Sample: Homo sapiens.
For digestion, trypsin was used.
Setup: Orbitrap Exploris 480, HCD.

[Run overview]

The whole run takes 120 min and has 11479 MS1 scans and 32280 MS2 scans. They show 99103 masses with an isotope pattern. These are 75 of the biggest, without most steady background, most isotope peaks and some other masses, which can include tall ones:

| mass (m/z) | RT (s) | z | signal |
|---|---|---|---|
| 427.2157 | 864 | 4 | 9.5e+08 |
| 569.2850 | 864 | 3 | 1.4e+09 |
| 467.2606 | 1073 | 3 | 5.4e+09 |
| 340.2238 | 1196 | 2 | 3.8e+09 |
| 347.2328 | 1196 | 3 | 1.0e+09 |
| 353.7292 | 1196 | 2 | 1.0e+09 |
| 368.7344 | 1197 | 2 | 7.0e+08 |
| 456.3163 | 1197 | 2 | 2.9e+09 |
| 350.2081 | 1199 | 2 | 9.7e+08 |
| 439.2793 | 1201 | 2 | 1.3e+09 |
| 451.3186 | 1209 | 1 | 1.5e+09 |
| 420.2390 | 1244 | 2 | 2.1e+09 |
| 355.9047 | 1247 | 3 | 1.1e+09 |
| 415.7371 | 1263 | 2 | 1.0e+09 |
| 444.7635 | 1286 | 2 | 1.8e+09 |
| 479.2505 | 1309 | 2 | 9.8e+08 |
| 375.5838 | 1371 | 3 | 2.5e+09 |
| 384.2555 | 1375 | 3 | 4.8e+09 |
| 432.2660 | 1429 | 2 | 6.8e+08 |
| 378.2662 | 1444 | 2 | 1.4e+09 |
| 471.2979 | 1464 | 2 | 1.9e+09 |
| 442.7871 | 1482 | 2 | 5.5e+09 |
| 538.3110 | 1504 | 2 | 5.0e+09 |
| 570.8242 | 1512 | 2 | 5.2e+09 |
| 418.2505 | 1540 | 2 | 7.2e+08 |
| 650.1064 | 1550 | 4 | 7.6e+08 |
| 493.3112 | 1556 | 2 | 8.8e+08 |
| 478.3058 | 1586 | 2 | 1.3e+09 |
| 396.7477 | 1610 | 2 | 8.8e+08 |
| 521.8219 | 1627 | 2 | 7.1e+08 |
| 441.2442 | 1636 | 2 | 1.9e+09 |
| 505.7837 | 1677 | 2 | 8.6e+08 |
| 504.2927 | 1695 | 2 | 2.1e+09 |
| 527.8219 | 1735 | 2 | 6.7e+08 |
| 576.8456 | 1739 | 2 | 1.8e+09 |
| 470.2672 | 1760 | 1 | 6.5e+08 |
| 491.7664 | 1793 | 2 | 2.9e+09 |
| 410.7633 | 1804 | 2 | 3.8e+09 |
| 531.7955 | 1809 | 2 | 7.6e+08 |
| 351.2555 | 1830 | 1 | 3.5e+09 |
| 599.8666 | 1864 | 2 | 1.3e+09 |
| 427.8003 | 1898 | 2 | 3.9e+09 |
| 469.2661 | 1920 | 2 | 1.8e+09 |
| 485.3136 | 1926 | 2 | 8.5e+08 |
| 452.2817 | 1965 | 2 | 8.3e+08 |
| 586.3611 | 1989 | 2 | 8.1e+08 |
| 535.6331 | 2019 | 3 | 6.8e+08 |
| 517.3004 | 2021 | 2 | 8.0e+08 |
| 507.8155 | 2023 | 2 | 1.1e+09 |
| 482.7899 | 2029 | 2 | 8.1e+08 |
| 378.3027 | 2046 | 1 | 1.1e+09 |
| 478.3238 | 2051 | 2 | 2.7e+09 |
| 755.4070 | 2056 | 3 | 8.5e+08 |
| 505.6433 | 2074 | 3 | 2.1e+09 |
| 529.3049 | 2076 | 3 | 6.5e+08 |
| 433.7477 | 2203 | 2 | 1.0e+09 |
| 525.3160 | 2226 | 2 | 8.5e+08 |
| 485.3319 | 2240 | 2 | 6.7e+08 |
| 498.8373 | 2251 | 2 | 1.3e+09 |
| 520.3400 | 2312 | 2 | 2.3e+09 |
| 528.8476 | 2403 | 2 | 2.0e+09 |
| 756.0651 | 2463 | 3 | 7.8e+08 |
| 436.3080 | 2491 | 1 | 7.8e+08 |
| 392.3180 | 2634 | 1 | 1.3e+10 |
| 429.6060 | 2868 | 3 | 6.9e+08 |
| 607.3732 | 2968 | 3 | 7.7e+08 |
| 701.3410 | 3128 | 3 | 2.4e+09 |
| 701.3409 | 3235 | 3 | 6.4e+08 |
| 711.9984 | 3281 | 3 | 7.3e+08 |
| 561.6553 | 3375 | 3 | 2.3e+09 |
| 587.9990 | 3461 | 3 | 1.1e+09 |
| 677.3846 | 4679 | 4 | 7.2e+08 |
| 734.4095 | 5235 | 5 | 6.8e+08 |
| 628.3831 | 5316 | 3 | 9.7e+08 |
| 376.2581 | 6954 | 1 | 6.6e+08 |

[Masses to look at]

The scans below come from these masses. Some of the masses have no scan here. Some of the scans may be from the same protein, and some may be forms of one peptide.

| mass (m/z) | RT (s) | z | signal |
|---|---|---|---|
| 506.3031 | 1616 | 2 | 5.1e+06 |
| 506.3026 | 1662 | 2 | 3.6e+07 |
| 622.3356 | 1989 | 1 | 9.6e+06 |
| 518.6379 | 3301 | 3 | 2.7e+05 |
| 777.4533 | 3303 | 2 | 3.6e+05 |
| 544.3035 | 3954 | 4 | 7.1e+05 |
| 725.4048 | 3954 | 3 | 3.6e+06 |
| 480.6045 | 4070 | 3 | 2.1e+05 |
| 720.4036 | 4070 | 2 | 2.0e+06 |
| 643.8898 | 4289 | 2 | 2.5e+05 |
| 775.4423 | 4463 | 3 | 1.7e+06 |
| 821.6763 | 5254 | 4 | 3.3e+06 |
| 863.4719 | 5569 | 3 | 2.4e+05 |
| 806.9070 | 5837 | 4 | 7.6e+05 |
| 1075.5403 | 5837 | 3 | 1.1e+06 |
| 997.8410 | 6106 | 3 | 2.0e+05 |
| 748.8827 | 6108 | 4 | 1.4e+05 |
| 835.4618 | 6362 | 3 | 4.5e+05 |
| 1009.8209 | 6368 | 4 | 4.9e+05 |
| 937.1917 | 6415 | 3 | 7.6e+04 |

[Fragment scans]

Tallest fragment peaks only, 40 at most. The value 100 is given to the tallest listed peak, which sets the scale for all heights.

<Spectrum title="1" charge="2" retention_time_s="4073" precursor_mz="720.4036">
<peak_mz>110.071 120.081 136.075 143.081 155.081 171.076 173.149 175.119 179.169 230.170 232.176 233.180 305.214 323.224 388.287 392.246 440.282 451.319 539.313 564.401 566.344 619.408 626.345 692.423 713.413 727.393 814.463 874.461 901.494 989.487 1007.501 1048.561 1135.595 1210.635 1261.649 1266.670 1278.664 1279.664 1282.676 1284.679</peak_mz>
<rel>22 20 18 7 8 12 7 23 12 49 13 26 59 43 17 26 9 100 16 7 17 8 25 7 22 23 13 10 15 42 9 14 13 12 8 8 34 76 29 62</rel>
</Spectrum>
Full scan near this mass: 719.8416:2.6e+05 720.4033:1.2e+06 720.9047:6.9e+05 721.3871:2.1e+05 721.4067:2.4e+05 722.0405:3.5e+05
Ion assignments: y1 +K[+304.2071] 451.32; y2 +D 566.34; y3 +F 713.41; y4 +T 814.46; y5 +S 901.49; y6 +F 1048.56; b1 +[+304.2071]-S 392.25; b2 +F 539.31; b3 +S 626.35; b4 +T 727.39; b5 +F 874.46; b6 +D 989.49; F immonium 120.08; cleaved tag 305.21
Possible peptides:
  [+304.2071]-SFSTFDK[+304.2071], 99%

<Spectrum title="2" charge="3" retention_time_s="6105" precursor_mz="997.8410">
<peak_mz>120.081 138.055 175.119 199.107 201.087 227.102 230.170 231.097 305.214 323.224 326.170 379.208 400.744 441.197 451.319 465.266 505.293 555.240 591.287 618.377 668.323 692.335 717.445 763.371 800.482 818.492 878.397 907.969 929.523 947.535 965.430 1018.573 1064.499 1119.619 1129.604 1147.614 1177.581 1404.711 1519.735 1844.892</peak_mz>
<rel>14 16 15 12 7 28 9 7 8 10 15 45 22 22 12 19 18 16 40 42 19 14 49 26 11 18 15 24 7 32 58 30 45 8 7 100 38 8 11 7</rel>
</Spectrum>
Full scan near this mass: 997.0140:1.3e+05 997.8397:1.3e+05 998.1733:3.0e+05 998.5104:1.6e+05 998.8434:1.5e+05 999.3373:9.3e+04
Ion assignments: y1 +R 175.12; y3 +GF 379.21; y5 +PD 591.29; y6 +T 692.34; y7 +A 763.37; y8 +D 878.40; y9 +S 965.43; y10 +V 1064.50; y11 +L 1177.58; y13 +NL 1404.71; y14 +D 1519.74; y17 +PEV 1844.89; b2 +[+304.2071]-AE 505.29; b3 +I 618.38; b4 +V 717.45; b5 +T 818.49; b6 +E 947.54; b7 +A 1018.57; b8 +E 1147.61; b5-H2O 800.48; b6-H2O 929.52; b8-H2O 1129.60; a8 1119.62; TP internal 199.11; EA internal 201.09; EP internal 227.10; TE internal 231.10; PEV internal 326.17; PEVD internal 441.20; PEVDN internal 555.24; PEVDNL internal 668.32; F immonium 120.08; cleaved tag 305.21
Possible peptides:
  [+304.2071]-AEIVTEAEPEVDNLLVSDATPDGFR, 99%

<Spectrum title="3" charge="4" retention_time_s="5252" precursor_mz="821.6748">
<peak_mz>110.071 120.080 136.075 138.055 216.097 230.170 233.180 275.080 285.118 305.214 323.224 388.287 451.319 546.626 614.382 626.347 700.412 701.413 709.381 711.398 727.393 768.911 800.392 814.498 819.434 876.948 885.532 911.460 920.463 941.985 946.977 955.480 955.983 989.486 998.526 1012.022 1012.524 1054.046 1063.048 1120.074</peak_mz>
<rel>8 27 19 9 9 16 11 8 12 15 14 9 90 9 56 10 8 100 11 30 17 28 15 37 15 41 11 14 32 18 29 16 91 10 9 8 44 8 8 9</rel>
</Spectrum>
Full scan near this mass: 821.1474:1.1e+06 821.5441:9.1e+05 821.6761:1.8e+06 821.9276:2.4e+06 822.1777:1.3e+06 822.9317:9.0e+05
Compared with scan 1, the neutral mass is about 1843.88 Da heavier. The peaks in common include that scan's b3, b4, b6 and y1.
Ion assignments: y1 +K[+304.2071] 451.32; y2 +Y 614.38; y3 +S 701.41; y4 +L 814.50; y5 +A 885.53; b3 +[+304.2071]-SFS 626.35; b4 +T 727.39; b6 +FD 989.49; b7++ +K[+304.2071] 711.40; b8++ +D 768.91; b9++ +T 819.43; b10++ +D 876.95; b11++ +S 920.46; b12++ +A 955.98; b13++ +I 1012.52; b14++ +T 1063.05; b15++ +N 1120.07; b4-H2O 709.38; b11-H2O++ 911.46; b12-H2O++ 946.98; b14-H2O++ 1054.05; TN internal 216.10; NC[+57.0215] internal 275.08; F immonium 120.08; Y immonium 136.08; cleaved tag 305.21
Possible peptides:
  [+304.2071]-SFSTFDK[+304.2071]DTDSAITNC[+57.0215]ALSYK[+304.2071], 99%

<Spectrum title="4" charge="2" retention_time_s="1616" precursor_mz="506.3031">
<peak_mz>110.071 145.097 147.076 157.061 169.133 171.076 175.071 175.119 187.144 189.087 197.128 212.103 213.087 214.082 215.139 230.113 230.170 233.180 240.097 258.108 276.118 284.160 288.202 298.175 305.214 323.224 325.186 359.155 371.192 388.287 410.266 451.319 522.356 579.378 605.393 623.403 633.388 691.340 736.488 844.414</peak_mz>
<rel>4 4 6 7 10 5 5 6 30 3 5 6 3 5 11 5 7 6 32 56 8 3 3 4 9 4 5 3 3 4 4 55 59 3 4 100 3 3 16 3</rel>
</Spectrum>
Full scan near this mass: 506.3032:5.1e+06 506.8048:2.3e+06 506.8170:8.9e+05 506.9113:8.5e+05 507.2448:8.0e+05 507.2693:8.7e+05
Ion assignments: y1 +K[+304.2071] 451.32; y2 +A 522.36; y3 +T 623.40; y4 +I 736.49; b2 +SS 175.07; b3 +T 276.12; y3-H2O 605.39; y5-H2O++ 410.27; b2-H2O 157.06; b3-H2O 258.11; b4-H2O 371.19; a2 147.08; ST-H2O internal 171.08; TI-CO internal 187.14; ST internal 189.09; TI-H2O internal 197.13; TI internal 215.14; cleaved tag 305.21
Possible peptides:
  SSTITAK[+304.2071], 99%

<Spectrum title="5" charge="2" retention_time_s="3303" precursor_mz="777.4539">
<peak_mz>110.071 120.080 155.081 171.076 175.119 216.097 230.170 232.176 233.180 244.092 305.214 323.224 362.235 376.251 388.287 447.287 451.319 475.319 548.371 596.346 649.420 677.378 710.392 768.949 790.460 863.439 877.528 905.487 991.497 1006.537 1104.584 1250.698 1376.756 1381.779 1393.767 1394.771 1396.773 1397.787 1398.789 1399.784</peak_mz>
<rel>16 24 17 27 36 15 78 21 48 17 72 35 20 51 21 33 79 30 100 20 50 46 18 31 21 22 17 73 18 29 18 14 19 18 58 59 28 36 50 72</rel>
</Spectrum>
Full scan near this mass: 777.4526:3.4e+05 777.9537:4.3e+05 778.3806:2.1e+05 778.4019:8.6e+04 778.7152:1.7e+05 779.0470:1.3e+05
Ion assignments: y1 +K[+304.2071] 451.32; y2 +P 548.37; y3 +T 649.42; y5 +LD 877.53; b1 +[+304.2071]-A 376.25; b2 +A 447.29; b4 +TE 677.38; b5 +L 790.46; b6 +D 905.49; b7 +T 1006.54; cleaved tag 305.21
Possible peptides:
  [+304.2071]-AATELDTPK[+304.2071], 99%

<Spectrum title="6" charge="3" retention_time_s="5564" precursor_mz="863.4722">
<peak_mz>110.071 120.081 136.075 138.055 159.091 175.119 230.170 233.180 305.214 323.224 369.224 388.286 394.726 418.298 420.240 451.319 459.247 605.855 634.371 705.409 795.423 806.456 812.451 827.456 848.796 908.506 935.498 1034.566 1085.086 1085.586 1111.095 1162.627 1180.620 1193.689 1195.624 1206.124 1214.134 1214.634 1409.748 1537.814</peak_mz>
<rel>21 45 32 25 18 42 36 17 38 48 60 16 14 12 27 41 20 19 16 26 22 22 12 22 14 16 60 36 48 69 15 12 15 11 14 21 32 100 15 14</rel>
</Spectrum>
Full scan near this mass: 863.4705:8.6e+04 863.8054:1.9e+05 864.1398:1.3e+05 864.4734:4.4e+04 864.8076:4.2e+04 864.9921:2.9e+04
Ion assignments: y1 +R 175.12; y3 +PP 369.22; y6 +TWR 812.45; y10++ 605.86; y14++ 827.46; y19++ 1085.09; b1 +[+304.2071]-D 420.24; b3 +LT 634.37; b4 +A 705.41; b5 +T 806.46; b6 +E 935.50; b7 +V 1034.57; b8 +Q 1162.63; y6-NH3 795.42; y7-NH3 908.51; y12-NH3 1409.75; y13-NH3 1537.81; W immonium 159.09; cleaved tag 305.21; y19++ 13C 1085.59
Possible peptides:
  [+304.2071]-DLTATEVQSETALLTWRPPR, 99%

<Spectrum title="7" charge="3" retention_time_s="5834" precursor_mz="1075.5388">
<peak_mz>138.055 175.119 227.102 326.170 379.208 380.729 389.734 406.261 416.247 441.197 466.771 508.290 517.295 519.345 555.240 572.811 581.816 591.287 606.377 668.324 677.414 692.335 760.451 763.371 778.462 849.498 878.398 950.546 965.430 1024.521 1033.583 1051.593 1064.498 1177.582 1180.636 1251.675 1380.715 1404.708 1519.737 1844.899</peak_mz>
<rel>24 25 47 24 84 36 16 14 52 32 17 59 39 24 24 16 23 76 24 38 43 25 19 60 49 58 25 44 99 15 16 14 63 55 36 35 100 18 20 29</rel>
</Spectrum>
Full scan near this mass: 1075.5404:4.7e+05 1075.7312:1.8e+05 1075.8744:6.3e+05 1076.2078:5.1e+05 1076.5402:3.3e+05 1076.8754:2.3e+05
Ion assignments: y1 +R 175.12; y3 +GF 379.21; y5 +PD 591.29; y6 +T 692.34; y7 +A 763.37; y8 +D 878.40; y9 +S 965.43; y10 +V 1064.50; y11 +L 1177.58; y13 +NL 1404.71; y14 +D 1519.74; y17 +PEV 1844.90; b1 +[+304.2071]-T 406.26; b2 +I 519.35; b3 +S 606.38; b4 +A 677.41; b5 +T 778.46; b6 +A 849.50; b7 +T 950.55; b8 +T 1051.59; b9 +E 1180.64; b10 +A 1251.68; b11 +E 1380.72; b5-H2O 760.45; b8-H2O 1033.58; EP internal 227.10; PEV internal 326.17; PEVD internal 441.20; PEVDN internal 555.24; PEVDNL internal 668.32
Possible peptides:
  [+304.2071]-TISATATTEAEPEVDNLLVSDATPDGFR, 99%

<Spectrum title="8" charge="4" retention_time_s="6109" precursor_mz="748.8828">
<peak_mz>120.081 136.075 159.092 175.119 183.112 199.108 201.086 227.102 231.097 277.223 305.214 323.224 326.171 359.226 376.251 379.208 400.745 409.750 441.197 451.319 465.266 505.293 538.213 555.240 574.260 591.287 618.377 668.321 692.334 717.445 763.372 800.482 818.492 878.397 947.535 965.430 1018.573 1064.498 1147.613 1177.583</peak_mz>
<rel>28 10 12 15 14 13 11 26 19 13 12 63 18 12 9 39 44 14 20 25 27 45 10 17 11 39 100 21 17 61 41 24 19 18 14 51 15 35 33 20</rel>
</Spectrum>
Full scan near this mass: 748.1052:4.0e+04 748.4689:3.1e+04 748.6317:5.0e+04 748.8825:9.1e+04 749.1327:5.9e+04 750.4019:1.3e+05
Ion assignments: y1 +R 175.12; y3 +GF 379.21; y5 +PD 591.29; y6 +T 692.33; y7 +A 763.37; y8 +D 878.40; y9 +S 965.43; y10 +V 1064.50; y11 +L 1177.58; b1 +[+304.2071]-A 376.25; b2 +E 505.29; b3 +I 618.38; b4 +V 717.45; b5 +T 818.49; b6 +E 947.54; b7 +A 1018.57; b8 +E 1147.61; y5-NH3 574.26; b5-H2O 800.48; TP internal 199.11; EA internal 201.09; EP internal 227.10; TE internal 231.10; PEV internal 326.17; PEVD internal 441.20; PEVDN internal 555.24; PEVDNL internal 668.32; F immonium 120.08; cleaved tag 305.21
Possible peptides:
  [+304.2071]-AEIVTEAEPEVDNLLVSDATPDGFR with an M+1 precursor, 99%

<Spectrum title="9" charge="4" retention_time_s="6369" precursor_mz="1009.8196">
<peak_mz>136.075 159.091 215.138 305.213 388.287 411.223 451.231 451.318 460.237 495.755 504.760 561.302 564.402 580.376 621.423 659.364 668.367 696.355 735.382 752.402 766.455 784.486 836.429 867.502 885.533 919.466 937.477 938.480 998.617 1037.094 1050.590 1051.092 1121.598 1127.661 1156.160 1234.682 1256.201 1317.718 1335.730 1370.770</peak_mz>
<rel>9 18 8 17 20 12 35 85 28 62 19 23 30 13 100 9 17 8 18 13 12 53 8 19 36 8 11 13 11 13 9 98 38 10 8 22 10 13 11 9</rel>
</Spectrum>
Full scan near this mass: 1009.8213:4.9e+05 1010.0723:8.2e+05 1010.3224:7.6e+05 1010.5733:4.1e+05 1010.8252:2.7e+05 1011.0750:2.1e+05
Ion assignments: y1 +K[+304.2071] 451.32; y2 +I 564.40; y3 +G 621.42; y4 +Y 784.49; y5 +T 885.53; y6 +L 998.62; y7 +E 1127.66; b4 735.38; b5 +T 836.43; b6 +T 937.48; b8 +AL 1121.60; b9 +I 1234.68; b10 +T 1335.73; b13++ +WFK[+304.2071] 1051.09; b15++ +PL 1156.16; b17++ +AE 1256.20; b6-H2O 919.47; b10-H2O 1317.72; IT internal 215.14; PLAE internal 411.22; FK[+304.2071] internal 580.38; WFK[+304.2071] internal 766.46; TWFK[+304.2071] internal 867.50; Y immonium 136.08; W immonium 159.09; cleaved tag 305.21; b6 13C 938.48
Possible peptides:
  [+304.2071]-DVTDTTALITWFK[+304.2071]PLAEIDGIELTYGIK[+304.2071], 99%

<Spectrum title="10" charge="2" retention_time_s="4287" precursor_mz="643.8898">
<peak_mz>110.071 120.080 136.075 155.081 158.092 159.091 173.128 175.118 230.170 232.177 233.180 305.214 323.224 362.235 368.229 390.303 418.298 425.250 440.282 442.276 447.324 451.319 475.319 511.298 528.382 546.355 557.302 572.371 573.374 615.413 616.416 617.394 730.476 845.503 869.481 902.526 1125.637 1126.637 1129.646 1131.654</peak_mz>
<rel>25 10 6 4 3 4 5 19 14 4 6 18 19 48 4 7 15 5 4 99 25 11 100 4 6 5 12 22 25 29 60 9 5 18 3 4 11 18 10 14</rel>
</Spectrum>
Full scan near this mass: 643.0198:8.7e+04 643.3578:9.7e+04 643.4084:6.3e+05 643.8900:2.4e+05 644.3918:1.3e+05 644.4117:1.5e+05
Ion assignments: y1 +R 175.12; y4 +GPL 442.28; y5 +N[+0.9840] 557.30; y8 +QAL 869.48; b1 +[+304.2071]-I 418.30; b2 +Q 546.36; b3 +A 617.39; b4 +L 730.48; b5 +N[+0.9840] 845.50; b6 +G 902.53; y1-NH3 158.09; y3-NH3 368.23; y4-NH3 425.25; a1 390.30; cleaved tag 305.21
Possible peptides:
  [+304.2071]-IQALN[+0.9840]GPLR, 99%

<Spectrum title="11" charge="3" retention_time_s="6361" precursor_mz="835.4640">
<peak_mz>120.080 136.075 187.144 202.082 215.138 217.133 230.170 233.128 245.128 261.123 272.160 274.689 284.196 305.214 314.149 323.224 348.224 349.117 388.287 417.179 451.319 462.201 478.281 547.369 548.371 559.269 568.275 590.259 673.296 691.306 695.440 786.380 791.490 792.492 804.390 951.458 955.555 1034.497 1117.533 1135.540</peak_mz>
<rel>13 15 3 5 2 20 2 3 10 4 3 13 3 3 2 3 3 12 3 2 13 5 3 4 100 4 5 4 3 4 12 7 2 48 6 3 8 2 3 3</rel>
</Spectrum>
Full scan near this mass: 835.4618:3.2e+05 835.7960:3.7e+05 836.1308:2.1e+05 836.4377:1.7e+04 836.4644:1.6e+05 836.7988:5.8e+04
Ion assignments: y1 +K[+304.2071] 451.32; y2 +P 548.37; y2++ 274.69; y3 +F 695.44; y3++ 348.22; y4 +P 792.49; y5 +Y 955.56; y5++ 478.28; b2 +SN 202.08; b3 +M[+15.9949] 349.12; b4 +I 462.20; b5 +Q 590.26; b6 +T 691.31; b7 +I 804.39; b8 +F 951.46; b6-H2O 673.30; b7-H2O 786.38; b9-H2O 1034.50; b10-H2O 1135.54; TI-CO internal 187.14; TI internal 215.14; PF-CO internal 217.13; YP-CO internal 233.13; PF internal 245.13; YP internal 261.12; TIG internal 272.16; IGL internal 284.20; F immonium 120.08; Y immonium 136.08; cleaved tag 305.21
Possible peptides:
  SNM[+15.9949]IQTIFTTIGLLYPFPK[+304.2071], 99%

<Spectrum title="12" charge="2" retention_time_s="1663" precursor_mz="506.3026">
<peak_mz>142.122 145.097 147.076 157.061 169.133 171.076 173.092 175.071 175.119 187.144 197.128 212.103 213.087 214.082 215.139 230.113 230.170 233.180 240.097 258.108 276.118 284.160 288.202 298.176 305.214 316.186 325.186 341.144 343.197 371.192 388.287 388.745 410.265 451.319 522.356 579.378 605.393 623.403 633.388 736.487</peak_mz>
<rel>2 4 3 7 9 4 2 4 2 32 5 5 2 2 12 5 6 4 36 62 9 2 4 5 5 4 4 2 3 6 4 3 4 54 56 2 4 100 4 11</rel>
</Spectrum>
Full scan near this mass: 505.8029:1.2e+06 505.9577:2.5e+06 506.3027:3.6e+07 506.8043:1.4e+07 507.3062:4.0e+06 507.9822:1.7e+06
The same precursor as scan 4. The peaks in common include scan 4's b2, b3, y1, y2, y3 and y4.
Ion assignments: y1 +K[+304.2071] 451.32; y2 +A 522.36; y3 +T 623.40; y4 +I 736.49; b2 +SS 175.07; b3 +T 276.12; y3-H2O 605.39; y5-H2O++ 410.27; b2-H2O 157.06; b3-H2O 258.11; b4-H2O 371.19; a2 147.08; TA-CO internal 145.10; TA internal 173.09; TI-CO internal 187.14; TI-H2O internal 197.13; TI internal 215.14; TIT-H2O internal 298.18; TIT internal 316.19; cleaved tag 305.21
Possible peptides:
  SSTITAK[+304.2071], 98%

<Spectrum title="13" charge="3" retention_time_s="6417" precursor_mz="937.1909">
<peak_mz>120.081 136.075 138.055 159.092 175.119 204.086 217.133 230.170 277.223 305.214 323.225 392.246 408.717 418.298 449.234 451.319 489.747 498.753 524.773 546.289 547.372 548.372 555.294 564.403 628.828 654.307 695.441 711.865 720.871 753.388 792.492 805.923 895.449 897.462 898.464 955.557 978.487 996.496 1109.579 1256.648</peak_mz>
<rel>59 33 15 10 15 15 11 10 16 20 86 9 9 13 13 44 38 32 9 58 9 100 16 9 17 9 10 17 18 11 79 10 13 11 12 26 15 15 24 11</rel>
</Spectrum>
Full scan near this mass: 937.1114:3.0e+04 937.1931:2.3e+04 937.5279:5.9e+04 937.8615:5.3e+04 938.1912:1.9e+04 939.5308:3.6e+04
Compared with scan 11, this peptide measures about 305.18 Da heavier. The peaks in common include that scan's y1, y2, y3, y4 and y5. Shifted by that mass: that scan's b3 to 654.31, b5 to 895.45, b6 to 996.50, b7 to 1109.58, b8 to 1256.65.
Ion assignments: y1 +K[+304.2071] 451.32; y2 +P 548.37; y3 +F 695.44; y4 +P 792.49; y5 +Y 955.56; b1 +[+304.2071]-S 392.25; b3 +N[+0.9840]M[+15.9949] 654.31; b5 +IQ 895.45; b6 +T 996.50; b7 +I 1109.58; b8 +F 1256.65; b6-H2O 978.49; F immonium 120.08; Y immonium 136.08; cleaved tag 305.21
Possible peptides:
  [+304.2071]-SN[+0.9840]M[+15.9949]IQTIFTTIGLLYPFPK[+304.2071], 95%

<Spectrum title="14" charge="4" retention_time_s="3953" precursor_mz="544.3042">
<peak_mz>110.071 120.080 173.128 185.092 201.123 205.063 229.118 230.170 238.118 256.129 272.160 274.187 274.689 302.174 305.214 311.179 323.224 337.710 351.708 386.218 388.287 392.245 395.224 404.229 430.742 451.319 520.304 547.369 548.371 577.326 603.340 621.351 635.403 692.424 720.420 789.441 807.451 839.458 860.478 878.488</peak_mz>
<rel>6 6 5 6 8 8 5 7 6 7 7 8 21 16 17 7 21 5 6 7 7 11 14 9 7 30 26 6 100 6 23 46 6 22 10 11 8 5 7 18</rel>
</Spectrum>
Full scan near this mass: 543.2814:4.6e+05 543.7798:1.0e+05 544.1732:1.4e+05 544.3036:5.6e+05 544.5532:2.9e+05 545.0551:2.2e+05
Ion assignments: y1 +K[+304.2071] 451.32; y2 +P 548.37; y2++ 274.69; y3 +S 635.40; y4 +G 692.42; y5 +M[+15.9949] 839.46; b1 +[+304.2071]-S 392.25; b2 +Q 520.30; b3 +T 621.35; b4 +V 720.42; b5 +S 807.45; b6 +A 878.49; y4-H2O++ 337.71; b3-H2O 603.34; b5-H2O 789.44; b6-H2O 860.48; TV-CO internal 173.13; SP internal 185.09; TV internal 201.12; M[+15.9949]G internal 205.06; SAI internal 272.16; cleaved tag 305.21
Possible peptides:
  [+304.2071]-SQTVSAIATTAM[+15.9949]GSPK[+304.2071], 99%

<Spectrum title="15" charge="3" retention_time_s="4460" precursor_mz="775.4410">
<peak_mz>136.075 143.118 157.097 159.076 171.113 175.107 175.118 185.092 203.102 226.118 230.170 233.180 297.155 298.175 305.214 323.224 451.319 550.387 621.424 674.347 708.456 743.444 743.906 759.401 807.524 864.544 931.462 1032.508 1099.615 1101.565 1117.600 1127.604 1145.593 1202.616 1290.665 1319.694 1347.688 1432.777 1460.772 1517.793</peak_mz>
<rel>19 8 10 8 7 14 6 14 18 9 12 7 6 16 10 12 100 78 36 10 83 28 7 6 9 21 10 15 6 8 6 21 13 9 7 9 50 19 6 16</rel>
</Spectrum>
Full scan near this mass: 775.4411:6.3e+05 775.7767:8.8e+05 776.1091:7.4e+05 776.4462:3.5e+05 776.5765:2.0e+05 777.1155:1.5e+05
Ion assignments: y1 +K[+304.2071] 451.32; y2 +V 550.39; y3 +A 621.42; y4 +S 708.46; y5 +V 807.52; y6 +G 864.54; b2 +TT 203.10; b7 743.44; b11 1127.60; b12 +Y 1290.67; b13 +G 1347.69; b13++ 674.35; b14 +I 1460.77; b15 +G 1517.79; b15++ 759.40; b2-H2O 185.09; b3-H2O 298.18; a2 175.11; a11 1099.62; a13 1319.69; a14 1432.78; GL-CO internal 143.12; GV internal 157.10; TG internal 159.08; GL internal 171.11; Y immonium 136.08; cleaved tag 305.21
Possible peptides:
  TTLTGLRPGTEYGIGVSAVK[+304.2071], 99%

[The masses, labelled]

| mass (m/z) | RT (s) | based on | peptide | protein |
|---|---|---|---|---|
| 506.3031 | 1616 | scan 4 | SSTITAK[+304.2071] | TNC |
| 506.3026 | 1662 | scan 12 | SSTITAK[+304.2071] | TNC |
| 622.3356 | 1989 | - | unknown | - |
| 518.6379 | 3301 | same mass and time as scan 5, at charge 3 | [+304.2071]-AATELDTPK[+304.2071] | TNC |
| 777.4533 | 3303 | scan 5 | [+304.2071]-AATELDTPK[+304.2071] | TNC |
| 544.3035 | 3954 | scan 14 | [+304.2071]-SQTVSAIATTAM[+15.9949]GSPK[+304.2071] | TNC |
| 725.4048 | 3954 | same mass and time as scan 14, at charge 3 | [+304.2071]-SQTVSAIATTAM[+15.9949]GSPK[+304.2071] | TNC |
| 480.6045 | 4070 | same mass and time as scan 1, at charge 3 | [+304.2071]-SFSTFDK[+304.2071] | TNC |
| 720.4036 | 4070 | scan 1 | [+304.2071]-SFSTFDK[+304.2071] | TNC |
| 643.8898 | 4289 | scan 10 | [+304.2071]-IQALN[+0.9840]GPLR | TNC |
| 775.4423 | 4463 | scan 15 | TTLTGLRPGTEYGIGVSAVK[+304.2071] | TNC |
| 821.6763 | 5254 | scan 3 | [+304.2071]-SFSTFDK[+304.2071]DTDSAITNC[+57.0215]ALSYK[+304.2071] | TNC |
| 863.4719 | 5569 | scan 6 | [+304.2071]-DLTATEVQSETALLTWRPPR | TNC |
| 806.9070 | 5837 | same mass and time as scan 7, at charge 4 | [+304.2071]-TISATATTEAEPEVDNLLVSDATPDGFR | a variant or close relative of TNC |
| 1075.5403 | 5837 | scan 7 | [+304.2071]-TISATATTEAEPEVDNLLVSDATPDGFR | a variant or close relative of TNC |
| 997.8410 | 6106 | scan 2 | [+304.2071]-AEIVTEAEPEVDNLLVSDATPDGFR | TNC |
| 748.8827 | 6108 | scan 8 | [+304.2071]-AEIVTEAEPEVDNLLVSDATPDGFR with an M+1 precursor | TNC |
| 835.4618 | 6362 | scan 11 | SNM[+15.9949]IQTIFTTIGLLYPFPK[+304.2071] | TNC |
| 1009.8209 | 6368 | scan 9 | [+304.2071]-DVTDTTALITWFK[+304.2071]PLAEIDGIELTYGIK[+304.2071] | TNC |
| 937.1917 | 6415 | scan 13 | [+304.2071]-SN[+0.9840]M[+15.9949]IQTIFTTIGLLYPFPK[+304.2071] | TNC |

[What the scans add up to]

- Scans 1, 2, 3, 4, 5, 6, 7, 8, 9, 10, 11, 12, 13, 14 and 15: 12 peptides of Tenascin (TNC, P24821) or of its close relatives.